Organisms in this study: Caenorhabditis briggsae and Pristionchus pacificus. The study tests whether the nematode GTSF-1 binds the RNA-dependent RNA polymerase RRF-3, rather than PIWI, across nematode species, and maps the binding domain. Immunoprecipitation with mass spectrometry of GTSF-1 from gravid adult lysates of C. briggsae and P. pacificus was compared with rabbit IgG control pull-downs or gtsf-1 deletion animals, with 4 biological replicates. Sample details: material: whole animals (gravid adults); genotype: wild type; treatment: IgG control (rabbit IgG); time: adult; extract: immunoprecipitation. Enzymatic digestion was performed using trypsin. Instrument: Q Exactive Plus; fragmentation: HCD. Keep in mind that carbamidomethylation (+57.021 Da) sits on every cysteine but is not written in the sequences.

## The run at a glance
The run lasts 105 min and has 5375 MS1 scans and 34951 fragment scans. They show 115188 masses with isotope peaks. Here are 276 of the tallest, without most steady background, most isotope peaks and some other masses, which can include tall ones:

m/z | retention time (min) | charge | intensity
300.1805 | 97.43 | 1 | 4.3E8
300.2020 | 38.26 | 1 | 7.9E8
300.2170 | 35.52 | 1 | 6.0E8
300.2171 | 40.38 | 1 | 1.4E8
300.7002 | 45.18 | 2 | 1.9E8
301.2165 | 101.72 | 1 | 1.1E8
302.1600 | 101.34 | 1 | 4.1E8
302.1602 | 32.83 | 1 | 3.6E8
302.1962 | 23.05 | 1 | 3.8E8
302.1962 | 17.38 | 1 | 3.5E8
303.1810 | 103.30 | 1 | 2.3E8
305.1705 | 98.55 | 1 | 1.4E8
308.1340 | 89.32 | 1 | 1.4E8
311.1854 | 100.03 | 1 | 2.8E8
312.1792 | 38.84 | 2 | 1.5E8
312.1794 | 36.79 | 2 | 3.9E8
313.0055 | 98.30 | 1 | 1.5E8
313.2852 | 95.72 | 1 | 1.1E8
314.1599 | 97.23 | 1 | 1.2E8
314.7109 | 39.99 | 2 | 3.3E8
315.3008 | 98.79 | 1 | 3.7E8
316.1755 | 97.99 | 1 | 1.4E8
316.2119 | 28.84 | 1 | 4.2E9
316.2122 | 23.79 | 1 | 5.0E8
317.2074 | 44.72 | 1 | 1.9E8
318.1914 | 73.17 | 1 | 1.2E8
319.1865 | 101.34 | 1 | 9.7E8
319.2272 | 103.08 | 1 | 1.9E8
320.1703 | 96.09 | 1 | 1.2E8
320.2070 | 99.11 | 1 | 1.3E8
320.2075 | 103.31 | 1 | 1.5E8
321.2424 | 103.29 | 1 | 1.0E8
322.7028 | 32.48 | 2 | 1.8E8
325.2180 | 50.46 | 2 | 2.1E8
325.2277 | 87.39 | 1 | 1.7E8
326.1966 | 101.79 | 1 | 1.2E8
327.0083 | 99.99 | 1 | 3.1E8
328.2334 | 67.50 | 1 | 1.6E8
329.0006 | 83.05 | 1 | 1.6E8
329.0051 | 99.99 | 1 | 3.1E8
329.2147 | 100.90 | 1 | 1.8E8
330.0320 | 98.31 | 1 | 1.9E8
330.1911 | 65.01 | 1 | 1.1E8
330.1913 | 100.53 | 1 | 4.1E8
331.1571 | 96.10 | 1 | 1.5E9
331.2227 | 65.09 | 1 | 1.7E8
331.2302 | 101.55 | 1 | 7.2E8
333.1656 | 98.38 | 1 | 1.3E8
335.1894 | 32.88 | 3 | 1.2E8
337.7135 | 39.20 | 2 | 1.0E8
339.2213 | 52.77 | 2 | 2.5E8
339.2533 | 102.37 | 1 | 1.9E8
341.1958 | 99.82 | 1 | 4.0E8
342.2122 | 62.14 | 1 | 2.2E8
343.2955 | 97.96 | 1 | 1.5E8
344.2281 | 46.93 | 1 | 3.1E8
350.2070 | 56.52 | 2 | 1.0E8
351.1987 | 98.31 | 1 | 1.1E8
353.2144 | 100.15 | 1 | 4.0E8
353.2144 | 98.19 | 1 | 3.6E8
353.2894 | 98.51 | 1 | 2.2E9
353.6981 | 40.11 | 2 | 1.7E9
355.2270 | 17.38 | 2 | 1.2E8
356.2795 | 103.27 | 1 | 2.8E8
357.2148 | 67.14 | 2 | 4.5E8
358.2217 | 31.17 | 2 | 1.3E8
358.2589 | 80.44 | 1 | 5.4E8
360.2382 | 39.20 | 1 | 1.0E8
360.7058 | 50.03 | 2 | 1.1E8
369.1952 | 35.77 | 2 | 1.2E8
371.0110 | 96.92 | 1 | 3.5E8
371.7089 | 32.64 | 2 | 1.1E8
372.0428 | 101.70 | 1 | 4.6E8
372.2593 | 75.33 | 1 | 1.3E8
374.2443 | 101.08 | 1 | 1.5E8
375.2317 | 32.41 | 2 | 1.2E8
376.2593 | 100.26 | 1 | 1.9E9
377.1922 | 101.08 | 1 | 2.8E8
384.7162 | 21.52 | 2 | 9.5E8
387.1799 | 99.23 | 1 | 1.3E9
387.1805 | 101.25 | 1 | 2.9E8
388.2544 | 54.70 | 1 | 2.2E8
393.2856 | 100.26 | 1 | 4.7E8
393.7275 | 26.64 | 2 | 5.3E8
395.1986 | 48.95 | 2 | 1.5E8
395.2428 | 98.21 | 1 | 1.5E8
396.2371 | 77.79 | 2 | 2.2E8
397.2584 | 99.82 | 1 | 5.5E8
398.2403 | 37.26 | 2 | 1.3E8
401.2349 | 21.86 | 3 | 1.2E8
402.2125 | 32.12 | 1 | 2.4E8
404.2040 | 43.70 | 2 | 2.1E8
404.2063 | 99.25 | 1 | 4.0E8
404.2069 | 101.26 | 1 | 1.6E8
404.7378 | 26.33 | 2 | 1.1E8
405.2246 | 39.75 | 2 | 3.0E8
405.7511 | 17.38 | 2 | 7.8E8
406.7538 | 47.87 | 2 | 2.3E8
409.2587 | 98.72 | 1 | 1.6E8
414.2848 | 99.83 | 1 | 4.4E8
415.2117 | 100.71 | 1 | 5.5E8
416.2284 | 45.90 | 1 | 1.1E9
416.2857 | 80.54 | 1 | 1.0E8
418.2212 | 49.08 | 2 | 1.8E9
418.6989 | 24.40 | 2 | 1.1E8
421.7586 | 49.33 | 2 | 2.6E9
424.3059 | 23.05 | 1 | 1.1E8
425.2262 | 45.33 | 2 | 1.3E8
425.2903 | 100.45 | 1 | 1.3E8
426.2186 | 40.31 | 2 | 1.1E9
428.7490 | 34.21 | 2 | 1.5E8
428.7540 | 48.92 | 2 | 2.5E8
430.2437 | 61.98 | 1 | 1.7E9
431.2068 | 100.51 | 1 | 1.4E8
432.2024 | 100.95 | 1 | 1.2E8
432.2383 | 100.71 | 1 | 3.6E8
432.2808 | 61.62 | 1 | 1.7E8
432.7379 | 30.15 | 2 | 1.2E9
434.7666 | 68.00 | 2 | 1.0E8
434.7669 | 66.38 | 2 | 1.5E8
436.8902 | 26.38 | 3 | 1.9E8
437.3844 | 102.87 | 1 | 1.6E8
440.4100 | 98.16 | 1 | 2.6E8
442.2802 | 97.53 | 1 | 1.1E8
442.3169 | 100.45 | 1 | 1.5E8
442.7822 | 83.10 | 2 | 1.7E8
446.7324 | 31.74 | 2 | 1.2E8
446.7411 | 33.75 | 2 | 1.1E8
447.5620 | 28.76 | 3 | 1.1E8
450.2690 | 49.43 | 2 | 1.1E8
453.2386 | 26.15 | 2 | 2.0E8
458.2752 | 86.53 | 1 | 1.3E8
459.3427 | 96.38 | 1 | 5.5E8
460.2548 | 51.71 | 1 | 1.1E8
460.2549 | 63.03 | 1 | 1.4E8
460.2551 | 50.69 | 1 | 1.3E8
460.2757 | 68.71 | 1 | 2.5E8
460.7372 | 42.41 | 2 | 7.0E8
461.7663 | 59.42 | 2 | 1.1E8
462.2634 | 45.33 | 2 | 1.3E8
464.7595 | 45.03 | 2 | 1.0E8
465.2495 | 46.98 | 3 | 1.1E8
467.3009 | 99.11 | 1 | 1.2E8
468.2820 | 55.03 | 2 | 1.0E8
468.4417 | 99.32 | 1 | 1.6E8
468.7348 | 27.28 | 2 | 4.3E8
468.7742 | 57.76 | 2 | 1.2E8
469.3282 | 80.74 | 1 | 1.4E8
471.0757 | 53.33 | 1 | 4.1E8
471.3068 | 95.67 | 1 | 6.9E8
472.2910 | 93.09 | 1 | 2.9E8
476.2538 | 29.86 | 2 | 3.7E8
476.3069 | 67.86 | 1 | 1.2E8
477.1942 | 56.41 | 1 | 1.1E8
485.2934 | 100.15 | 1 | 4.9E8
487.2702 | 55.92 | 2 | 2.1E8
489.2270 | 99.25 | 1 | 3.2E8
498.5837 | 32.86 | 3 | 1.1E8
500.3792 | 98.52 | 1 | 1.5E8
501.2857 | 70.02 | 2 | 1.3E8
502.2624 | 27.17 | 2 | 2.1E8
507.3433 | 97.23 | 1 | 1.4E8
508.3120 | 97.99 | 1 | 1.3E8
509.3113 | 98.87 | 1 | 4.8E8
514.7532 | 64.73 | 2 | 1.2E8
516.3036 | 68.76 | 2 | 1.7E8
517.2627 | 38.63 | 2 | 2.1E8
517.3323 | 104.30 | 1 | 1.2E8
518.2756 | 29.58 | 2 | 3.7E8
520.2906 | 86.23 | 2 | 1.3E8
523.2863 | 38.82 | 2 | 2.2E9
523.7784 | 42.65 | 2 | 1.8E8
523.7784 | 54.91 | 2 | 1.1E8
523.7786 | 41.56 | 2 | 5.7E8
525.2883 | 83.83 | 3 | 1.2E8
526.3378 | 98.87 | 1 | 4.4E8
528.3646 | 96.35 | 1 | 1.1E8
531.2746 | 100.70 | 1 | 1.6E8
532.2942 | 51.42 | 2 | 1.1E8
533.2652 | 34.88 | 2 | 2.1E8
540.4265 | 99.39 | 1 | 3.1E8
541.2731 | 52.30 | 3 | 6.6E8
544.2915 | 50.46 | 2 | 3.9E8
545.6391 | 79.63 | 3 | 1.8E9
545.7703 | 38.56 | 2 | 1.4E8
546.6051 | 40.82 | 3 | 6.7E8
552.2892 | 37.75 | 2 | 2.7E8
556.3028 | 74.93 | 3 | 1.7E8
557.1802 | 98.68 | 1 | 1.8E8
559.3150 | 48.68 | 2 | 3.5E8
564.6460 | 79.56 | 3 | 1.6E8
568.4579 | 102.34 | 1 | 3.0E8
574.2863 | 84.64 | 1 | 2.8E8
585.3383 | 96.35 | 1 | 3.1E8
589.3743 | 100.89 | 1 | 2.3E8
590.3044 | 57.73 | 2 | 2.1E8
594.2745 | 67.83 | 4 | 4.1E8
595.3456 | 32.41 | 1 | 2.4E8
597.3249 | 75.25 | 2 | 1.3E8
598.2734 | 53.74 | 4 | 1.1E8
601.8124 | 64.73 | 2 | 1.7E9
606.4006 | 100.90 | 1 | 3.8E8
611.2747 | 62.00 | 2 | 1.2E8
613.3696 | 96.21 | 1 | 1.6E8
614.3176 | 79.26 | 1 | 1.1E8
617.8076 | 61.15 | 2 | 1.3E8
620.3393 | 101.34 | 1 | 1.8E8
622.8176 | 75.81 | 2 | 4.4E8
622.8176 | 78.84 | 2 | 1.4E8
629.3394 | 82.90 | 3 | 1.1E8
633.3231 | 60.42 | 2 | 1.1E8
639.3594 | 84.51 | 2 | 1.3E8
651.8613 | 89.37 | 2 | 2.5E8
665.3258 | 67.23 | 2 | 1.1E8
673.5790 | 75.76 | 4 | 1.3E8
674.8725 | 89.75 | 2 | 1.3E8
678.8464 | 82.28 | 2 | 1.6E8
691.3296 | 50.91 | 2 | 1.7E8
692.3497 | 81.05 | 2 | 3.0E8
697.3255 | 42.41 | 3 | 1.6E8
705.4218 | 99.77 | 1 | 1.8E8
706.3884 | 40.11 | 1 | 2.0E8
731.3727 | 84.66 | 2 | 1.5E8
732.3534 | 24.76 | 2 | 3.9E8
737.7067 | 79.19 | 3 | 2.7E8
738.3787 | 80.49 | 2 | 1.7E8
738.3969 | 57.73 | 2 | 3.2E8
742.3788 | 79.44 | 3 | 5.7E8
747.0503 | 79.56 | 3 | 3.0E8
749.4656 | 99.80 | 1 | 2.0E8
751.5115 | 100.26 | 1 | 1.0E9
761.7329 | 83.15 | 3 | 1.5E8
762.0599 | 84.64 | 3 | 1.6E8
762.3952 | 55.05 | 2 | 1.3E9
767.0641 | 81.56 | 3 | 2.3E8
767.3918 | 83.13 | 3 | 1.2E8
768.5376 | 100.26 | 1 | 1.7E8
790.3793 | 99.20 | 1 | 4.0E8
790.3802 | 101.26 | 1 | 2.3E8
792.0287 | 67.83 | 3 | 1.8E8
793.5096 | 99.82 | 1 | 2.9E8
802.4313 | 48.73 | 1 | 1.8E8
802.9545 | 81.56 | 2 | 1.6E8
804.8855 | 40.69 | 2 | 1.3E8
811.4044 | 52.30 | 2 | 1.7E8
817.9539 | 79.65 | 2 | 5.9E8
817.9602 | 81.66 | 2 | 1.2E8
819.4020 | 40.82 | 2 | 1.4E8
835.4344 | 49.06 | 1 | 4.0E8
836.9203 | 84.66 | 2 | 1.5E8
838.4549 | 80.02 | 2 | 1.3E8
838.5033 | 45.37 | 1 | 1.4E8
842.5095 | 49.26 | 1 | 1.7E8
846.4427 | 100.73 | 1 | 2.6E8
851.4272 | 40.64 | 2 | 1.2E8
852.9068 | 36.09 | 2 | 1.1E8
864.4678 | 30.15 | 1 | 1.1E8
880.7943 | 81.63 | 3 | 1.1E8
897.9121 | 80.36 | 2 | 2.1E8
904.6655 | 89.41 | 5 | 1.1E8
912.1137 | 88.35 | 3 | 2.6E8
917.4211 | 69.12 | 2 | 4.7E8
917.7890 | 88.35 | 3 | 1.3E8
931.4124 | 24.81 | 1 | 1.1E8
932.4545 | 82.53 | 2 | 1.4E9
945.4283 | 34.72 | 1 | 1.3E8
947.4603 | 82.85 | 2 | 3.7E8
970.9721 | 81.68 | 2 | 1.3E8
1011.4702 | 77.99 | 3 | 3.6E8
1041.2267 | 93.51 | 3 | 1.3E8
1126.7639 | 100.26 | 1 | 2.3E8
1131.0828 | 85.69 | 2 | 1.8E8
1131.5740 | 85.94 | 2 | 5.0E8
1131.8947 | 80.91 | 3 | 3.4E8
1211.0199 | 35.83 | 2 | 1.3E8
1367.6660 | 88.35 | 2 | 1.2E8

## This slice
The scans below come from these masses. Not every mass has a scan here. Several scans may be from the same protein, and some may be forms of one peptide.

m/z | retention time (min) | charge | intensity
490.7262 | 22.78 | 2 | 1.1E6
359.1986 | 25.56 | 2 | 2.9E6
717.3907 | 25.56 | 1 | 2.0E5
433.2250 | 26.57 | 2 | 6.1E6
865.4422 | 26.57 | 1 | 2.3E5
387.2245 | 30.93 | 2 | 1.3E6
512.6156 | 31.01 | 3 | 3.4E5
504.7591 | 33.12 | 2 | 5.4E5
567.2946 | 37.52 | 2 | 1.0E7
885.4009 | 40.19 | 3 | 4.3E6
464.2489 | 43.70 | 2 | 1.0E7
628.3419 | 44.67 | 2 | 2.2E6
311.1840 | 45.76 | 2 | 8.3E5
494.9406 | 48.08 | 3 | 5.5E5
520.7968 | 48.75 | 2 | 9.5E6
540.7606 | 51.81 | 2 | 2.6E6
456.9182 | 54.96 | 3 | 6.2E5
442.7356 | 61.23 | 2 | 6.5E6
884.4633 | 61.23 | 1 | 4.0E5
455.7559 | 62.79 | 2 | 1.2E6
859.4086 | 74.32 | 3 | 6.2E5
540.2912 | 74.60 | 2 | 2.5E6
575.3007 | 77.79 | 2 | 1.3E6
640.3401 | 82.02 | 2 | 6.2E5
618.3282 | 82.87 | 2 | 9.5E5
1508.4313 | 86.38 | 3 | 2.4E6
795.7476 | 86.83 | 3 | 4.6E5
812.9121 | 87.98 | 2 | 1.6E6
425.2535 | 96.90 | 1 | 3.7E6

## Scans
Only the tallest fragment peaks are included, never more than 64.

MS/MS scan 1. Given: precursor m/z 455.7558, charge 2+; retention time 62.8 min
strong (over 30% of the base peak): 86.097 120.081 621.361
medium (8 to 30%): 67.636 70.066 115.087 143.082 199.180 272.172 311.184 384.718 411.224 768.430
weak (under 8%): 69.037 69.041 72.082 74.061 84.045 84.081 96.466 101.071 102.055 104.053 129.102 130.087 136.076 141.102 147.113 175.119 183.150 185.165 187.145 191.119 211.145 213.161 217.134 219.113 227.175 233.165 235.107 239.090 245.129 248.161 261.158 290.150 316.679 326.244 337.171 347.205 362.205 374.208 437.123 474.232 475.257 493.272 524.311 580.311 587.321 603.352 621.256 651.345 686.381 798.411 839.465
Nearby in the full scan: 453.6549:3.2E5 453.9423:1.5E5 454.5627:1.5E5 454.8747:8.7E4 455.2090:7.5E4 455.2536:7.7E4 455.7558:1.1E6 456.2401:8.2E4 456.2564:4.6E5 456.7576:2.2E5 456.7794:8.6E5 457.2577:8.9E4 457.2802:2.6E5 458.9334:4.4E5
Peaks accounted for:
- y1, 147.113
- y2, 248.161
- y3, 411.224
- y4, 524.311
- y5, 621.361
- y5^2, 311.184
- y6, 768.430
- y6^2, 384.718
- y7, 839.465
- b2, 143.082
- b3, 290.150
- y1-H2O, 129.102
- y1-NH3, 130.087
- y5-H2O, 603.352
- a2, 115.087
- int PL-CO, 183.150
- int AF-CO, 191.119
- int PL, 211.145
- int FP-CO, 217.134
- int AF, 219.113
- int FP, 245.129
- int PLY, 374.208
- int PLYT, 475.257
- imm. P, 70.066
- imm. T, 74.061
- imm. K-NH3, 84.081
- imm. L/I, 86.097
- imm. F, 120.081
- imm. Y, 136.076
Top hit: AAFPLYTK
Match confidence: very high

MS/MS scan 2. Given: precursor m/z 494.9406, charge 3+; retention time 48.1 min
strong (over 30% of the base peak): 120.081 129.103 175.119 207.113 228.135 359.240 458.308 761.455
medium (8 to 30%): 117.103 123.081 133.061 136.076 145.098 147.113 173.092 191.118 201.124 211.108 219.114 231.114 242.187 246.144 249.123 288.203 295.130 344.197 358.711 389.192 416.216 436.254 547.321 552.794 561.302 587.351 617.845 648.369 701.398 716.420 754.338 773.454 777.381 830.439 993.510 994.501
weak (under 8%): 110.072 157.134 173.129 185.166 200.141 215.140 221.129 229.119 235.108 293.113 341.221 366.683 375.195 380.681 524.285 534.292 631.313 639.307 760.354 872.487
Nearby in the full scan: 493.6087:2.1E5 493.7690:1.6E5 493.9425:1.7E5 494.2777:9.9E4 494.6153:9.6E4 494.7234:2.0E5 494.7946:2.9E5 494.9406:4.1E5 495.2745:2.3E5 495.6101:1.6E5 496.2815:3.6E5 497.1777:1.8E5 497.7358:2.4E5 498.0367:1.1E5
Peaks accounted for: none
Top hit: no confident match

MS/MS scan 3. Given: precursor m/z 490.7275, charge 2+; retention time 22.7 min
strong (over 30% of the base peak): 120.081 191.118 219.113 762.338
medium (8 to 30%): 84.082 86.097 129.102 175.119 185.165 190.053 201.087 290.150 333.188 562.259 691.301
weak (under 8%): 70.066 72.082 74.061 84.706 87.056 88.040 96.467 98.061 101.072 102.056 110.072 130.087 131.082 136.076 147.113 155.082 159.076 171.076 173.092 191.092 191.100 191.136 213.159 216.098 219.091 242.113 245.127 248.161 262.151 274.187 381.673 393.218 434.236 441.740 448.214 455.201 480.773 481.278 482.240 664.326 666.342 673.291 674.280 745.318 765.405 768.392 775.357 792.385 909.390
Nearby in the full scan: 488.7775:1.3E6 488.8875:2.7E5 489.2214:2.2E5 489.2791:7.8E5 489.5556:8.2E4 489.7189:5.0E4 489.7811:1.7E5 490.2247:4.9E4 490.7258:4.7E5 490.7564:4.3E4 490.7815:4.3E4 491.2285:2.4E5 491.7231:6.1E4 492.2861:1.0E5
Peaks accounted for:
- y1, 175.119
- y2, 262.151
- y3, 333.188
- y4, 448.214
- y5, 562.259
- y6, 691.301
- y7, 762.338
- y7^2, 381.673
- b2, 219.113
- b3, 290.150
- y2-NH3, 245.127
- y4-NH3^2, 216.098
- y6-H2O, 673.291
- y6-NH3, 674.280
- y7-NH3, 745.318
- a2, 191.118
- int AS-CO, 131.082
- int AS, 159.076
- int AE-CO, 173.092
- int AE, 201.087
- imm. N, 87.056
- imm. D, 88.040
- imm. E, 102.056
- imm. F, 120.081
Top hit: AFAENDASR
Match confidence: very high

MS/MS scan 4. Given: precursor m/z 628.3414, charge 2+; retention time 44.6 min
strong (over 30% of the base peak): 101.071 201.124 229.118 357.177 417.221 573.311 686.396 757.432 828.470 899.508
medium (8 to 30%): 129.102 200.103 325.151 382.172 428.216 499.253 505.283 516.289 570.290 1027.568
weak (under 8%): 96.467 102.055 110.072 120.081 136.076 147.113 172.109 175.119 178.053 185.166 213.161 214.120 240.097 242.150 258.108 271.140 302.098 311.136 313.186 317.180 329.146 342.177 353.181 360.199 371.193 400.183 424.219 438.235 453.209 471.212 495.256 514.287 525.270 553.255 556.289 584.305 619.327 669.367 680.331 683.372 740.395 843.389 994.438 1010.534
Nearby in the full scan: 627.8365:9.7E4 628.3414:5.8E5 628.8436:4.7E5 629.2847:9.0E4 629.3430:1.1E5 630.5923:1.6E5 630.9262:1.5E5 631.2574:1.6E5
Peaks accounted for:
- y1, 175.119
- y3, 360.199
- y4, 417.221
- y5, 516.289
- y6, 573.311
- y7, 686.396
- y8, 757.432
- y9, 828.470
- y10, 899.508
- y11, 1027.568
- y11^2, 514.287
- b2, 229.118
- b3, 357.177
- b4, 428.216
- b5, 499.253
- b6, 570.290
- b7, 683.372
- b8, 740.395
- b11, 1010.534
- y6-NH3, 556.289
- y7-NH3, 669.367
- a2, 201.124
- int QA-CO, 172.109
- int QA, 200.103
- int AAA, 214.120
- int EQ-H2O, 240.097
- int ALG, 242.150
- int EQ, 258.108
- int QAA, 271.140
- int EQA-H2O, 311.136
- int AALG, 313.186
- int EQA, 329.146
- int QAAA, 342.177
- int EQAA, 400.183
- imm. Q, 101.071
- imm. E, 102.055
Top hit: VEQAAALGVGNAR
Match confidence: very high

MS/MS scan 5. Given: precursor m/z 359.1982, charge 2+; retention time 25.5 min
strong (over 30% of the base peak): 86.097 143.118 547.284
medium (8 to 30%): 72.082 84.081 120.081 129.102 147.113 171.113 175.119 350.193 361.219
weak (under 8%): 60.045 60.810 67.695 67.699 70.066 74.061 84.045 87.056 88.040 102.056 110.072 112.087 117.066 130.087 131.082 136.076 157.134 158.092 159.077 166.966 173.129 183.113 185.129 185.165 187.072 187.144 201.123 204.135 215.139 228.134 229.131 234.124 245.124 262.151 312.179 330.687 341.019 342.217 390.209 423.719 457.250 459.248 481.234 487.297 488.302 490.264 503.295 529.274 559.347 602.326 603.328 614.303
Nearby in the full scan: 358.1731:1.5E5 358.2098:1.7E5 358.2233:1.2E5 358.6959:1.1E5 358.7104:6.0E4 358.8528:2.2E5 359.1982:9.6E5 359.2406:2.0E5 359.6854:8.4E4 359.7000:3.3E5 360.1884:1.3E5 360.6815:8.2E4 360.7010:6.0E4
Peaks accounted for:
- y1, 175.119
- y2, 262.151
- y3, 361.219
- y4, 490.264
- y5, 547.284
- y6^2, 330.687
- b2, 171.113
- b3, 228.134
- y1-NH3, 158.092
- y2-NH3, 245.124
- y5-H2O, 529.274
- a2, 143.118
- precursor-H2O^2, 350.193
- int GE-CO, 159.077
- int GE, 187.072
- imm. S, 60.045
- imm. V, 72.082
- imm. E-H2O, 84.045
- imm. L/I, 86.097
- imm. E, 102.056
- imm. R-NH3, 112.087
Top hit: GLGEVSR
Match confidence: high

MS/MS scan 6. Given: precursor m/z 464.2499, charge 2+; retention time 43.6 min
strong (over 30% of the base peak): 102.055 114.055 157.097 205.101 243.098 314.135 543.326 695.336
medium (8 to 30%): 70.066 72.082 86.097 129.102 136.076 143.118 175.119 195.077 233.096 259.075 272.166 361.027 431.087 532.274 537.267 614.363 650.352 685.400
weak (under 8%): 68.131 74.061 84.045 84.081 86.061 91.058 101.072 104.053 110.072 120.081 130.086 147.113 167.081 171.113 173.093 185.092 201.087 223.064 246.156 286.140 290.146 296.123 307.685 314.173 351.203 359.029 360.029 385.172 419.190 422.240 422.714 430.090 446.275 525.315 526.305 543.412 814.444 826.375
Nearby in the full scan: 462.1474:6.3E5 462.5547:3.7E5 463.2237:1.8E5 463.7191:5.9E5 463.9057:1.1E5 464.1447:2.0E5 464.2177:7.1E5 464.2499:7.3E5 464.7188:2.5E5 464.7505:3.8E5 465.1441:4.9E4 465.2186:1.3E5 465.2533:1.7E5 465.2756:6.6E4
Peaks accounted for:
- y1, 175.119
- y2, 246.156
- y4, 446.275
- y5, 543.326
- y5^2, 272.166
- y6, 614.363
- y6^2, 307.685
- y7, 685.400
- y8, 814.444
- b1, 114.055
- b2, 243.098
- b3, 314.135
- b4, 385.172
- y5-H2O, 525.315
- b3-H2O, 296.123
- a1, 86.061
- a3, 286.140
- int VA-CO, 143.118
- int VA, 171.113
- int EA-CO, 173.093
- int EA, 201.087
- imm. P, 70.066
- imm. V, 72.082
- imm. T, 74.061
- imm. E-H2O, 84.045
- imm. E, 102.055
Top hit: (ac)-AEAAPTVAR
Match confidence: very high

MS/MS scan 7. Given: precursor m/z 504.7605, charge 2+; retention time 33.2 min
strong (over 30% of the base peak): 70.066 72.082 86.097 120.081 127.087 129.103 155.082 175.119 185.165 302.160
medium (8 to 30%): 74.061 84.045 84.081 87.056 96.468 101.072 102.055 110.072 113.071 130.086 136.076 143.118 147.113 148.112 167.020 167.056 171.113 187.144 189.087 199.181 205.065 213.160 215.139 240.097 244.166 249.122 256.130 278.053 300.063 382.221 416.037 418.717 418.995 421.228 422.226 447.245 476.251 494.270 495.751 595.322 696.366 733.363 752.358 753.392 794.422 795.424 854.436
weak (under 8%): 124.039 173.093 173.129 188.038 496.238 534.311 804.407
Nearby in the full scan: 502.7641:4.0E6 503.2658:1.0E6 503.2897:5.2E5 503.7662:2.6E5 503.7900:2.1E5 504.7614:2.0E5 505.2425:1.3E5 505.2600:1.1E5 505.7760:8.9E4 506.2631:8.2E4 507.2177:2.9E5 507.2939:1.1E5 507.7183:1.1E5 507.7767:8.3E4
Peaks accounted for:
- y1, 175.119
- y4, 494.270
- y5, 595.322
- y6, 696.366
- y7, 753.392
- y8, 854.436
- y9^2, 476.251
- b2, 155.082
- b3, 256.130
- y8-H2O^2, 418.717
- a2, 127.087
- precursor-H2O^2, 495.751
- precursor-NH3^2, 496.238
- imm. P, 70.066
- imm. T, 74.061
- imm. F, 120.081
Top hit: GPTGTTATFR
Match confidence: high

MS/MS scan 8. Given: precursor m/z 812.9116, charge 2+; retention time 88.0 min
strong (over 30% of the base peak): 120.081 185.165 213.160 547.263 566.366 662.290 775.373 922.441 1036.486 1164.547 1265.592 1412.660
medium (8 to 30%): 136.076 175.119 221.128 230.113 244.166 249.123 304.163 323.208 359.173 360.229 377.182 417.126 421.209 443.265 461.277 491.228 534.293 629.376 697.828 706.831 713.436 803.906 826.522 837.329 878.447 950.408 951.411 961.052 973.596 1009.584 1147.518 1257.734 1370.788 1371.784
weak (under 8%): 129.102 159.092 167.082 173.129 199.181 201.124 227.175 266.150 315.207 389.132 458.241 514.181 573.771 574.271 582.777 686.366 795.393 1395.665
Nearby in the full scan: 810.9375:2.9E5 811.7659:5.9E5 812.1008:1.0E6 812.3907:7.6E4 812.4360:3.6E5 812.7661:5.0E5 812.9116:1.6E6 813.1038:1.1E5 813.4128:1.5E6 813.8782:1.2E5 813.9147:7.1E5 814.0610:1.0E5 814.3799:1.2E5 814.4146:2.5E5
Peaks accounted for:
- y1, 175.119
- y2, 304.163
- y4, 547.263
- y5, 662.290
- y6, 775.373
- y7, 922.441
- y8, 1036.486
- y9, 1164.547
- y9^2, 582.777
- y10, 1265.592
- y11, 1412.660
- y11^2, 706.831
- b2, 213.160
- b3, 360.229
- b4, 461.277
- y9-NH3, 1147.518
- y9-H2O^2, 573.771
- y11-H2O^2, 697.828
- b4-H2O, 443.265
- a2, 185.165
- precursor-H2O^2, 803.906
- int FT-CO, 221.128
- int TQ, 230.113
- int FT, 249.123
- int FTQ-H2O, 359.173
- int FTQ, 377.182
- int FTQN, 491.228
- imm. F, 120.081
- imm. W, 159.092
- y9-H2O^2+i, 574.271
Top hit: LVFTQNFIDGWER
Match confidence: very high

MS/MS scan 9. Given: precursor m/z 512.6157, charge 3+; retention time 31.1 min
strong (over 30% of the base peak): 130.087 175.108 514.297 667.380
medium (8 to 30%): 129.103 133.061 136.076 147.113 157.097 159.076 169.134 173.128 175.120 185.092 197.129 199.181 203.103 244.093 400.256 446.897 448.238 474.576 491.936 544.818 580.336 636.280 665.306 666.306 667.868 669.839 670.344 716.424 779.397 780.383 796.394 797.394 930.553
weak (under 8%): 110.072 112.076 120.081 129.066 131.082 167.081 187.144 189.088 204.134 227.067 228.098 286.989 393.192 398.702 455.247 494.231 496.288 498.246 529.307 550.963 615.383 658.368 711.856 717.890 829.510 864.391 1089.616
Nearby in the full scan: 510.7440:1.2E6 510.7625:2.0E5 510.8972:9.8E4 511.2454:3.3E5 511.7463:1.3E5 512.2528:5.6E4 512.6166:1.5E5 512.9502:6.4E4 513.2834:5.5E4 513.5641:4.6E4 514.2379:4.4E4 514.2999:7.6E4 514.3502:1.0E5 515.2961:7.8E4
Peaks accounted for:
- y1, 147.113
- y2, 204.134
- y4, 400.256
- y6, 615.383
- y7, 716.424
- y8, 829.510
- y9, 930.553
- y11^2, 544.818
- y12^2, 580.336
- y14^2, 667.380
- y15^2, 717.890
- b2, 203.103
- y1-H2O, 129.103
- y1-NH3, 130.087
- y14-H2O^2, 658.368
- b2-H2O, 185.092
- a2, 175.108
Top hit: TTSSASATLTSKPVGK
Match confidence: very high

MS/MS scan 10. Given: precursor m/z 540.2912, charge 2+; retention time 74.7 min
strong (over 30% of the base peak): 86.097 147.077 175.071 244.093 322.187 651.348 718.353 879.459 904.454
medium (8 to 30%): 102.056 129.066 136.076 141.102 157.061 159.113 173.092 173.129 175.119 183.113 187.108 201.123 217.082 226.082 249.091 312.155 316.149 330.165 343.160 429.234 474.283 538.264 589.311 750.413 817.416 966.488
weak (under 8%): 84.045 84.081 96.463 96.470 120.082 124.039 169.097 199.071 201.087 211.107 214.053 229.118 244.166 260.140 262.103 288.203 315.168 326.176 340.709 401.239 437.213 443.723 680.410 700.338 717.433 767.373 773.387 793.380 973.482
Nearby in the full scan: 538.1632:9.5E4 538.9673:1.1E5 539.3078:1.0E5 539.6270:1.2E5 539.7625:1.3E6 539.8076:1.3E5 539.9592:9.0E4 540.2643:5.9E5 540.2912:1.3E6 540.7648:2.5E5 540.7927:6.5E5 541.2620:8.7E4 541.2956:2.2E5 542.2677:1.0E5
Peaks accounted for:
- y1, 175.119
- y2, 322.187
- y3, 437.213
- y4, 538.264
- y5, 651.348
- y5^2, 326.176
- y6, 750.413
- y7, 879.459
- y8, 966.488
- b2, 201.123
- b3, 330.165
- b4, 429.234
- b2-H2O, 183.113
- b3-H2O, 312.155
- a2, 173.129
- a4, 401.239
- int SE-H2O, 199.071
- int EV-H2O, 211.107
- int SE, 217.082
- int EV, 229.118
- int SEV, 316.149
- imm. E-H2O, 84.045
- imm. L/I, 86.097
- imm. E, 102.056
- imm. F, 120.082
Top hit: LSEVLTDFR
Match confidence: very high
Apparently also in the isolation window: SSSVEDWLR (2+, m/z 539.76): b2 175.071, b3 262.103, y2 288.203, y3 474.283, y4 589.311, y5 718.353, y6 817.416, y7 904.454

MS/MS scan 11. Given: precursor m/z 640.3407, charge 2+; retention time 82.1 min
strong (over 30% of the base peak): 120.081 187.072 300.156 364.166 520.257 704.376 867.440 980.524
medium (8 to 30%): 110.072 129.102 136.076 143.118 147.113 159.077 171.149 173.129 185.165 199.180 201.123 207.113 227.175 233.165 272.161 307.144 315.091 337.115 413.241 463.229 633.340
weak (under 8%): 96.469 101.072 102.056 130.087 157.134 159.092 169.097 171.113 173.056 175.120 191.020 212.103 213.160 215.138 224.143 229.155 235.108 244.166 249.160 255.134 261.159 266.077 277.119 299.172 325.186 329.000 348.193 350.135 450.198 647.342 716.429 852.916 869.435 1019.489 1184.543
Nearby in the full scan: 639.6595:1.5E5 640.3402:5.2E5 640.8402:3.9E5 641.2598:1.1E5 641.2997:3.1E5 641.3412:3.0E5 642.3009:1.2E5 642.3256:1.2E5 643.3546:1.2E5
Peaks accounted for:
- y1, 147.113
- y2, 307.144
- y3, 364.166
- y4, 463.229
- y5, 520.257
- y6, 633.340
- y7, 704.376
- y8, 867.440
- y9, 980.524
- b2, 187.072
- b3, 300.156
- b4, 413.241
- b6, 647.342
- y1-H2O, 129.102
- y1-NH3, 130.087
- a2, 159.077
- a3, 272.161
- int LG-CO, 143.118
- int LG, 171.113
- int II-CO, 199.180
- int YA-CO, 207.113
- int II, 227.175
- int YA, 235.108
- int IYA, 348.193
- imm. Y, 136.076
Top hit: DAIIYALGVGCK
Match confidence: very high

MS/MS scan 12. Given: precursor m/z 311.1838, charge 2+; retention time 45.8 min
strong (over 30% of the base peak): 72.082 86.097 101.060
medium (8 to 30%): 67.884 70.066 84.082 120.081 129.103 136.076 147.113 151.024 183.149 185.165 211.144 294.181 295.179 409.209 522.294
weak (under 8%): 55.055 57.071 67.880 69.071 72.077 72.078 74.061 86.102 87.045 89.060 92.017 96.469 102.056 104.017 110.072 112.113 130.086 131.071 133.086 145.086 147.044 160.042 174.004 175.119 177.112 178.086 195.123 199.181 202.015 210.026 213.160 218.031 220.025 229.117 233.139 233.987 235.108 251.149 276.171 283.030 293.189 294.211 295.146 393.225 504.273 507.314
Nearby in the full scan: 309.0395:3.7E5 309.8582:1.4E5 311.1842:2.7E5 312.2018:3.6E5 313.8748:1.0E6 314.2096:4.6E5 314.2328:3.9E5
Peaks accounted for: none
Top hit: none found

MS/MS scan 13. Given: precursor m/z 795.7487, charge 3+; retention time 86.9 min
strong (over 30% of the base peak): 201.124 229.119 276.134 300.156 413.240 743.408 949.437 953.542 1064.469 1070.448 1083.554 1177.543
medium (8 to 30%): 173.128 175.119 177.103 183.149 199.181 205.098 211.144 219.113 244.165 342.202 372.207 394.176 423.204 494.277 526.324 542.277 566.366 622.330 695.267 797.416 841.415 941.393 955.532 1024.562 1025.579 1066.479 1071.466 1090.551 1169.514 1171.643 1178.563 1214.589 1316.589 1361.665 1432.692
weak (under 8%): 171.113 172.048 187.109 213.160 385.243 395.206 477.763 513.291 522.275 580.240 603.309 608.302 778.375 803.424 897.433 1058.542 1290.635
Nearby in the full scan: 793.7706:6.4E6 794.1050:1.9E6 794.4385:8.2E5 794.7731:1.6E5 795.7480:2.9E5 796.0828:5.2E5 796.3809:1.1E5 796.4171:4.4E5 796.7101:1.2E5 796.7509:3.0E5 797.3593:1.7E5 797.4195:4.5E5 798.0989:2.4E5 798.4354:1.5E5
Peaks accounted for:
- y1, 175.119
- y7, 743.408
- y7^2, 372.207
- y9, 953.542
- y10, 1024.562
- y11, 1171.643
- b7, 841.415
- b8^2, 477.763
- b9, 1083.554
- b9^2, 542.277
- b10, 1214.589
- b11, 1361.665
- b12, 1432.692
- a2, 199.181
Top hit: ILHGEQYIEMFAPLPAEGTLR
Match confidence: high

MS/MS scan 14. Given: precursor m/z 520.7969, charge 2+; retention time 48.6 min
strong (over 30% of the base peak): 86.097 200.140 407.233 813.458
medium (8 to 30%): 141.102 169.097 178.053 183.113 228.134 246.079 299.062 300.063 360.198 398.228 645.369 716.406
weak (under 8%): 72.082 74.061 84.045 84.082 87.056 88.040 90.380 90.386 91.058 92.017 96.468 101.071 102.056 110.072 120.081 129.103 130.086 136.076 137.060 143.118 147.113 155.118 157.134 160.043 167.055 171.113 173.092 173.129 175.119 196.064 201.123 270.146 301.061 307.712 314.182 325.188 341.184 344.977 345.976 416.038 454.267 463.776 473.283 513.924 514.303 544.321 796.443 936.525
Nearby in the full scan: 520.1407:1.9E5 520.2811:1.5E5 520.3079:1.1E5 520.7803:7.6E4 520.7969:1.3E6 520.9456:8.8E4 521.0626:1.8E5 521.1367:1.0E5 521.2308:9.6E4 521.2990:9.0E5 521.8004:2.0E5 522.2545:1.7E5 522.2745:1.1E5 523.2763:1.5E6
Peaks accounted for:
- y1, 175.119
- y3, 360.198
- y4, 473.283
- y5, 544.321
- y6, 645.369
- y7, 716.406
- y8, 813.458
- y8^2, 407.233
- y9^2, 463.776
- b2, 228.134
- b3, 325.188
- y6-H2O^2, 314.182
- y8-H2O^2, 398.228
- a1, 87.056
- a2, 200.140
- int PA-CO, 141.102
- int LG-CO, 143.118
- int PA, 169.097
- int LG, 171.113
- int AT, 173.092
- int PAT, 270.146
- int PATA, 341.184
- int PATAL, 454.267
- imm. T, 74.061
- imm. Q-NH3, 84.045
- imm. L/I, 86.097
- imm. Q, 101.071
Top hit: NLPATALGQR
Match confidence: very high

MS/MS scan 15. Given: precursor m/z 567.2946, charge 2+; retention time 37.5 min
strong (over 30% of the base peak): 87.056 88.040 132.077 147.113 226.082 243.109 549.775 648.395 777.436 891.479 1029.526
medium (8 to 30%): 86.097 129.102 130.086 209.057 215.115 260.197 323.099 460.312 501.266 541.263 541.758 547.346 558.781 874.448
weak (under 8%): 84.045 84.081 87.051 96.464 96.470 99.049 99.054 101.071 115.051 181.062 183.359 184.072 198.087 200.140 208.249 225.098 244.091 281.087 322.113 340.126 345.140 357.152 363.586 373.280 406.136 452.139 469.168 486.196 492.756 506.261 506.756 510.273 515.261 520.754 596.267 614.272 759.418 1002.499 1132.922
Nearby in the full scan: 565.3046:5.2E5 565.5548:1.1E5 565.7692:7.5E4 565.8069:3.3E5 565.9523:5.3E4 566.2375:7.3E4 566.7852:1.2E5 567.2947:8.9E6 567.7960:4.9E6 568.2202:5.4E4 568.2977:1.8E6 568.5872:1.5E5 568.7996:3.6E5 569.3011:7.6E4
Peaks accounted for:
- y1, 147.113
- y2, 260.197
- y3, 373.280
- y4, 460.312
- y5, 547.346
- y6, 648.395
- y7, 777.436
- y8, 891.479
- y9^2, 510.273
- b2, 243.109
- b3, 357.152
- b4, 486.196
- y1-H2O, 129.102
- y1-NH3, 130.086
- y7-H2O, 759.418
- y8-NH3, 874.448
- y9-H2O^2, 501.266
- b2-H2O, 225.098
- b2-NH3, 226.082
- b3-NH3, 340.126
- b4-NH3, 469.168
- a1, 87.056
- a2, 215.115
- precursor-NH3^2, 558.781
- int NET, 345.140
- imm. E-H2O, 84.045
- imm. K-NH3, 84.081
- imm. L/I, 86.097
- imm. Q, 101.071
Top hit: NQNETSSILK
Match confidence: very high

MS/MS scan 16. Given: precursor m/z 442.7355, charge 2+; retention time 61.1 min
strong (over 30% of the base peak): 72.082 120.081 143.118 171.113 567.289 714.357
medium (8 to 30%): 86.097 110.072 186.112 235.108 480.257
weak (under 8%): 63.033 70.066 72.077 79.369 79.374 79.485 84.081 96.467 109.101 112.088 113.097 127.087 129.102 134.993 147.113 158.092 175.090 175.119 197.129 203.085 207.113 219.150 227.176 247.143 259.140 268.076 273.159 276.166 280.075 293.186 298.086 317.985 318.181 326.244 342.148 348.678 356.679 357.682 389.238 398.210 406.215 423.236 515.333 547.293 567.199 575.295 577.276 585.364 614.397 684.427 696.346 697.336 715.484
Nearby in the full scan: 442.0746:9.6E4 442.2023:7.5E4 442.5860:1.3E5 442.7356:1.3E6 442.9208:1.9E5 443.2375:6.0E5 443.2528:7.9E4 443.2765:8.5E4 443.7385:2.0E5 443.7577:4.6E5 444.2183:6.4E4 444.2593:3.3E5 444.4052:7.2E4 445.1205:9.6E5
Peaks accounted for:
- y1, 175.119
- y2, 276.166
- y3, 423.236
- y4, 480.257
- y5, 567.289
- y6, 714.357
- y6^2, 357.682
- b2, 171.113
- b3, 318.181
- y1-NH3, 158.092
- y2-NH3, 259.140
- y6-H2O, 696.346
- y6-NH3, 697.336
- y6-H2O^2, 348.678
- y7-H2O^2, 398.210
- a2, 143.118
- int FS-CO, 207.113
- int VF-CO, 219.150
- int FS, 235.108
- int VF, 247.143
- imm. V, 72.082
- imm. R-NH3, 112.088
- imm. F, 120.081
Top hit: AVFSGFTR
Match confidence: very high

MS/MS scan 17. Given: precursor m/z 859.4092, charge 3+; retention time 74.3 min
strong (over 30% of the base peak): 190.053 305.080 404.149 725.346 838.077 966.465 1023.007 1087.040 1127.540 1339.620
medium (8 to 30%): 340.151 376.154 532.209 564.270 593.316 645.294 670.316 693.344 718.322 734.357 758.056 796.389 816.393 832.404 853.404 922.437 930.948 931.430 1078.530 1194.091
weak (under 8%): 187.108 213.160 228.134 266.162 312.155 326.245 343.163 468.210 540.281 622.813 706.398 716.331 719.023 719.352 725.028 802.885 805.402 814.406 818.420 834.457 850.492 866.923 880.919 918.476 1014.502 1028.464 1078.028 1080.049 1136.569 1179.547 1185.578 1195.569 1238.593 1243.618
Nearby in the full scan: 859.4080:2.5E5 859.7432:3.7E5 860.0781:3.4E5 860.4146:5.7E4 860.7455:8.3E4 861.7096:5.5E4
Peaks accounted for:
- y4, 540.281
- y6, 816.393
- y7, 931.430
- y9, 1127.540
- y9^2, 564.270
- y11, 1339.620
- y11^2, 670.316
- y12^2, 734.357
- y13^2, 802.885
- y14^2, 866.923
- y15^2, 930.948
- y16^2, 966.465
- y17^2, 1023.007
- y18^2, 1087.040
- y18^3, 725.028
- y19^2, 1136.569
- y19^3, 758.056
- y20^2, 1194.091
- y20^3, 796.389
- b1, 190.053
- b2, 305.080
- b3, 404.149
- b4, 532.209
- b5, 645.294
- b6, 716.331
- b12^2, 725.346
- b15^2, 880.919
- y15-NH3^2, 922.437
- y17-NH3^2, 1014.502
- y18-H2O^2, 1078.028
- y18-NH3^2, 1078.530
- y20-NH3^2, 1185.578
- b3-CH4SO, 340.151
- b4-CH4SO, 468.210
- b14-H2O^2, 814.406
- a3, 376.154
- precursor-CH4SO^3, 838.077
- precursor-H2O^3, 853.404
- int VQ, 228.134
- int HK, 266.162
- int DPV, 312.155
- int DVQ, 343.163
Top hit: (ac)-M(ox)DVQLAQQHKPDPVDFEYTTR
Match confidence: very high

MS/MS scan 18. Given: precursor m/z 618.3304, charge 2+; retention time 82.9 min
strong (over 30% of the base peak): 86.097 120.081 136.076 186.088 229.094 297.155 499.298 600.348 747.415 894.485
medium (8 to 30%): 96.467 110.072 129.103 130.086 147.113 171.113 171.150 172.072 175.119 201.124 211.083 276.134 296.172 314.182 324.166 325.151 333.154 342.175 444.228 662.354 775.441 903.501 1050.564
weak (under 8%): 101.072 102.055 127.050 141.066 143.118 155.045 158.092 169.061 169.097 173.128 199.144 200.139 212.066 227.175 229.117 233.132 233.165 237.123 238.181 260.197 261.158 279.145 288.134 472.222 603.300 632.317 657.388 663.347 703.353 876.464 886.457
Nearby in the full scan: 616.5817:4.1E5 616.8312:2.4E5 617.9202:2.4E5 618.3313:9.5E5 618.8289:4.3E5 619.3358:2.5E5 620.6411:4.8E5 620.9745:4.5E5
Peaks accounted for:
- y1, 175.119
- y4, 499.298
- y5, 600.348
- y6, 747.415
- y7, 894.485
- b2, 172.072
- b3, 229.094
- b4, 342.175
- y1-NH3, 158.092
- b2-NH3, 155.045
- b3-H2O, 211.083
- b3-NH3, 212.066
- b4-H2O, 324.166
- b4-NH3, 325.151
- b5-NH3, 472.222
- a4, 314.182
- int GL-CO, 143.118
- int GL, 171.113
- int LF-CO, 233.165
- int LF, 261.158
- imm. L/I, 86.097
- imm. F, 120.081
Top hit: GNGLFFTPLNR
Match confidence: very high

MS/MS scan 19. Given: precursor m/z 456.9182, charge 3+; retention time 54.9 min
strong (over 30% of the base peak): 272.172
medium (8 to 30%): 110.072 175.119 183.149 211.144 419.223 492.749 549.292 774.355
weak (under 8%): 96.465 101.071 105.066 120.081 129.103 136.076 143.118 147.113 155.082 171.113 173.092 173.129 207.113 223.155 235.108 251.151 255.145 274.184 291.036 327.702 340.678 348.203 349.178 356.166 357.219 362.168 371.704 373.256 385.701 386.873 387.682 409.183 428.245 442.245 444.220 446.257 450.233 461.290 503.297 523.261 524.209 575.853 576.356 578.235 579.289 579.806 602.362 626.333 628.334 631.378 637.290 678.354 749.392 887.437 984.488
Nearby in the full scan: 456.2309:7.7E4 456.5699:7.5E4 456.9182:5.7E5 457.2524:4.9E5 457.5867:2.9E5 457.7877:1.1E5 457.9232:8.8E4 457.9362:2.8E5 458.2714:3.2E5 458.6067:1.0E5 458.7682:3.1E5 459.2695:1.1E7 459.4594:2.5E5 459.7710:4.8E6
Peaks accounted for:
- y1, 175.119
- y2, 272.172
- y6^2, 340.678
- y9^2, 523.261
- y9^3, 349.178
- y10^2, 579.806
- y10^3, 386.873
- y11^2, 628.334
- y11^3, 419.223
- b2, 211.144
- b4, 461.290
- b8^2, 442.245
- b10^2, 549.292
- y2-NH3, 255.145
- a2, 183.149
- int LH-CO, 223.155
- int LH, 251.151
- int PLH, 348.203
- int DGHV, 409.183
- imm. H, 110.072
Top hit: LPLHIDGHVDPR
Match confidence: very high

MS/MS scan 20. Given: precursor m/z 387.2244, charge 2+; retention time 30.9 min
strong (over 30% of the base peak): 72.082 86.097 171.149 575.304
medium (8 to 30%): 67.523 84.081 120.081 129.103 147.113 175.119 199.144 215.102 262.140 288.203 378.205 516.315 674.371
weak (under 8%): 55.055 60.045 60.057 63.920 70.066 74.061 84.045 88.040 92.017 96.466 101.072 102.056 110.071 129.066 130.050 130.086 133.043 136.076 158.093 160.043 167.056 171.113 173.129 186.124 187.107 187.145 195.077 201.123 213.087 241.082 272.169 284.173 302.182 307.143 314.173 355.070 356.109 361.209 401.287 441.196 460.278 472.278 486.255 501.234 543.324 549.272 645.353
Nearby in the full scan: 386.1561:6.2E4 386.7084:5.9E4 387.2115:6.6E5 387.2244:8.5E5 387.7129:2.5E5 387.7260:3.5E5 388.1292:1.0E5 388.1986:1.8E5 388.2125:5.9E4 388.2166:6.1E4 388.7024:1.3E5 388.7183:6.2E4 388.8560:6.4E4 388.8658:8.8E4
Peaks accounted for:
- y1, 147.113
- y2, 262.140
- y3, 361.209
- y4, 460.278
- y5, 575.304
- y6, 674.371
- b2, 199.144
- b3, 314.173
- y1-H2O, 129.103
- y1-NH3, 130.086
- a2, 171.149
- int VD-CO, 187.107
- int VD, 215.102
- imm. V, 72.082
- imm. K-NH3, 84.081
- imm. D, 88.040
Top hit: VVDVVDK
Match confidence: very high

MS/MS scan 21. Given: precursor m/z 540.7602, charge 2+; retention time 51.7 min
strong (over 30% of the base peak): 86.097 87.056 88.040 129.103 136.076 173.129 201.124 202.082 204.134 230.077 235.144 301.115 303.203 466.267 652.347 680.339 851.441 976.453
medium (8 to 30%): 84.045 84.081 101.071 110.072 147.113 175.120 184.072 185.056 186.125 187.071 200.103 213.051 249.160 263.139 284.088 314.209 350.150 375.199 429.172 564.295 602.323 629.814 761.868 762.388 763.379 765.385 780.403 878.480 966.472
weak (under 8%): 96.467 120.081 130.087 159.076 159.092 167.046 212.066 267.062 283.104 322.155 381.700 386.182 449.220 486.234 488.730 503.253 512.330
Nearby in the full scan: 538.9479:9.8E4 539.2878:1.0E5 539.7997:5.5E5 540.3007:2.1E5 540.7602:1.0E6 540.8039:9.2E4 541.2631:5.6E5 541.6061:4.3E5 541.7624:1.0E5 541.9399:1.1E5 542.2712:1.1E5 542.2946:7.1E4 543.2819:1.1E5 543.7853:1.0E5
Peaks accounted for:
- y1, 147.113
- y2, 204.134
- y3, 303.203
- y4, 466.267
- y5, 652.347
- y6, 780.403
- y7, 851.441
- y8, 966.472
- b2, 230.077
- b3, 301.115
- b4, 429.172
- y1-H2O, 129.103
- y1-NH3, 130.087
- y2-H2O, 186.125
- y6-NH3, 763.379
- b2-H2O, 212.066
- b2-NH3, 213.051
- b3-H2O, 283.104
- b3-NH3, 284.088
- a1, 87.056
- a2, 202.082
- int DA-CO, 159.076
- int DA, 187.071
- int AQ, 200.103
- int YV-CO, 235.144
- int YV, 263.139
- int WY-CO, 322.155
- int WY, 350.150
- int AQW, 386.182
- int WYV, 449.220
- imm. Q-NH3, 84.045
- imm. K-NH3, 84.081
- imm. D, 88.040
- imm. Q, 101.071
- imm. Y, 136.076
- imm. W, 159.092
Top hit: NDAQWYVGK
Match confidence: very high

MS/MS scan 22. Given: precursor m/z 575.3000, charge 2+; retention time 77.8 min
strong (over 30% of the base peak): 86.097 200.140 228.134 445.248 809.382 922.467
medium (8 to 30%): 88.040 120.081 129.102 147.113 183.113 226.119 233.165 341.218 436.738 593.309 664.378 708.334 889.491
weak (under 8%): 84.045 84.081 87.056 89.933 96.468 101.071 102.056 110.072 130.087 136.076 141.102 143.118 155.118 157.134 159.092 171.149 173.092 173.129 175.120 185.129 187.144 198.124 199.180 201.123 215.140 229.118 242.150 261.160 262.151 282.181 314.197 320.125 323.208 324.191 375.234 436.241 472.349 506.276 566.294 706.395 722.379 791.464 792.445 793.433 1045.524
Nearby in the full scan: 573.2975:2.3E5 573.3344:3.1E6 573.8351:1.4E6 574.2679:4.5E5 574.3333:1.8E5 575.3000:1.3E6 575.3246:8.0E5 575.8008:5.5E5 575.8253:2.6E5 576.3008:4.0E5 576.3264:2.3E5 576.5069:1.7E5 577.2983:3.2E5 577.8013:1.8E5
Peaks accounted for:
- y1, 175.120
- y2, 262.151
- y3, 375.234
- y4, 506.276
- y5, 593.309
- y6, 708.334
- y7, 809.382
- y8, 922.467
- b2, 228.134
- b3, 341.218
- b3-H2O, 323.208
- b3-NH3, 324.191
- a1, 87.056
- a2, 200.140
- precursor-H2O^2, 566.294
- int LS-CO, 173.129
- int LS-H2O, 183.113
- int IT-CO, 187.144
- int LS, 201.123
- int IT, 215.140
- imm. L/I, 86.097
- imm. D, 88.040
Top hit: NLITDSMLSR
Match confidence: very high

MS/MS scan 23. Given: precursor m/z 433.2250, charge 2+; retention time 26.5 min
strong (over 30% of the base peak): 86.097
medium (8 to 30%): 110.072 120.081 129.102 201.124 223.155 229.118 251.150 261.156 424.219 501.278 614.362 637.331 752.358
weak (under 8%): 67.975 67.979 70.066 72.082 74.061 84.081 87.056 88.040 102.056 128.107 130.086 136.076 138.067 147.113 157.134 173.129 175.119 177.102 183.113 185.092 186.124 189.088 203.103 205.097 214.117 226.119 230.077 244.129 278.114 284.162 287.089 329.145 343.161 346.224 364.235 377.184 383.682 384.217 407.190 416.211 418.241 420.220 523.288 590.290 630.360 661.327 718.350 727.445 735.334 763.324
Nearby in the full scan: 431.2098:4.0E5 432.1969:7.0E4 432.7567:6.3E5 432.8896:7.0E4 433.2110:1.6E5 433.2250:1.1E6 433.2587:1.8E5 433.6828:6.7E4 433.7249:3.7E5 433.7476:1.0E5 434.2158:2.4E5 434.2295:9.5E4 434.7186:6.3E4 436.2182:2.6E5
Peaks accounted for:
- y1, 147.113
- y2, 261.156
- y3, 424.219
- y4, 523.288
- y5, 637.331
- y6, 752.358
- b2, 229.118
- b3, 343.161
- y1-H2O, 129.102
- y1-NH3, 130.086
- y2-NH3, 244.129
- y3-NH3, 407.190
- y6-NH3, 735.334
- a2, 201.124
- int NV-CO, 186.124
- int NV, 214.117
- int DN, 230.077
- int YN, 278.114
- int DNV, 329.145
- int NVY, 377.184
- imm. V, 72.082
- imm. K-NH3, 84.081
- imm. L/I, 86.097
- imm. N, 87.056
- imm. D, 88.040
- imm. Y, 136.076
Top hit: LDNVYNK
Match confidence: very high

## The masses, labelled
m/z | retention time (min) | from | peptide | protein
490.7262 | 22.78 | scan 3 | AFAENDASR | Uncharacterized protein (A0A2A6CXU2)
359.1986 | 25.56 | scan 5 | GLGEVSR | -
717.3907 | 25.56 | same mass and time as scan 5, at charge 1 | GLGEVSR | -
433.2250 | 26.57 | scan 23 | LDNVYNK | Large ribosomal subunit protein eL33 (A0A2A6B7R3)
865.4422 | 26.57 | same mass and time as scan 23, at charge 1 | LDNVYNK | Large ribosomal subunit protein eL33 (A0A2A6B7R3)
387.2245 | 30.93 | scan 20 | VVDVVDK | Uncharacterized protein (A0A2A6CXU2)
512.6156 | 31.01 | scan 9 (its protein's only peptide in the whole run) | TTSSASATLTSKPVGK | Glucosidase II subunit alpha (A0A2A6CS65) (rests on one peptide)
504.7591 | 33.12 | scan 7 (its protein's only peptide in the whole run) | GPTGTTATFR | Uncharacterized protein (A0A2A6C6A4) (rests on one peptide)
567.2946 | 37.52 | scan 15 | NQNETSSILK | Large ribosomal subunit protein eL33 (A0A2A6B7R3)
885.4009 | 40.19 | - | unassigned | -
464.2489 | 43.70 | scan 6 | (ac)-AEAAPTVAR | Large ribosomal subunit protein eL33 (A0A2A6B7R3)
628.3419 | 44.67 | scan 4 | VEQAAALGVGNAR | Lact-3 (A0A2A6BZA8)
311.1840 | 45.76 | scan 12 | unassigned | -
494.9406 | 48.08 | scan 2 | unassigned | -
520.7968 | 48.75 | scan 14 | NLPATALGQR | Large ribosomal subunit protein eL33 (A0A2A6B7R3)
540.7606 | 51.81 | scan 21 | NDAQWYVGK | Large ribosomal subunit protein eL33 (A0A2A6B7R3)
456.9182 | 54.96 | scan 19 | LPLHIDGHVDPR | Lact-3 (A0A2A6BZA8)
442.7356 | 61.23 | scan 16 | AVFSGFTR | Large ribosomal subunit protein eL33 (A0A2A6B7R3)
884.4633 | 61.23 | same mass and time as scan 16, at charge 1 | AVFSGFTR | Large ribosomal subunit protein eL33 (A0A2A6B7R3)
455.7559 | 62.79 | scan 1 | AAFPLYTK | Lact-3 (A0A2A6BZA8)
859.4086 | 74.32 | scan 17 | (ac)-M(ox)DVQLAQQHKPDPVDFEYTTR | Uncharacterized protein (A0A2A6CXU2)
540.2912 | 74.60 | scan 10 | LSEVLTDFR | Lact-3 (A0A2A6BZA8)
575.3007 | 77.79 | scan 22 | NLITDSMLSR | Lact-3 (A0A2A6BZA8)
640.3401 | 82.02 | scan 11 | DAIIYALGVGCK | Uncharacterized protein (A0A2A6CXU2)
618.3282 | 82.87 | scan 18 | GNGLFFTPLNR | Lact-3 (A0A2A6BZA8)
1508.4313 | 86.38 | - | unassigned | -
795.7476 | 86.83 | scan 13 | ILHGEQYIEMFAPLPAEGTLR | Uncharacterized protein (A0A2A6CXU2)
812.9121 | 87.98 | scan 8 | LVFTQNFIDGWER | Lact-3 (A0A2A6BZA8)
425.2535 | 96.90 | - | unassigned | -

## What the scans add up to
- Scans 1, 4, 8, 10, 18, 19 and 22: 7 peptides of Lact-3 (WBGene00097772, A0A2A6BZA8, Pristionchus pacificus). These scans cover residues 2-9, 32-43, 49-61, 253-261, 271-280, 304-316 and 358-368 of its 967 residues.
- Scans 3, 11, 13, 17 and 20: 5 peptides of Uncharacterized protein (WBGene00097349, A0A2A6CXU2, Pristionchus pacificus). These scans cover residues 1-33, 78-98, 103-109 and 224-232 of its 285 residues.
- Scans 6, 14, 15, 16, 21 and 23: 6 peptides of Large ribosomal subunit protein eL33 (WBGene00117715, A0A2A6B7R3, Pristionchus pacificus). These scans cover residues 2-10, 24-31, 35-60 and 106-115 of its 125 residues.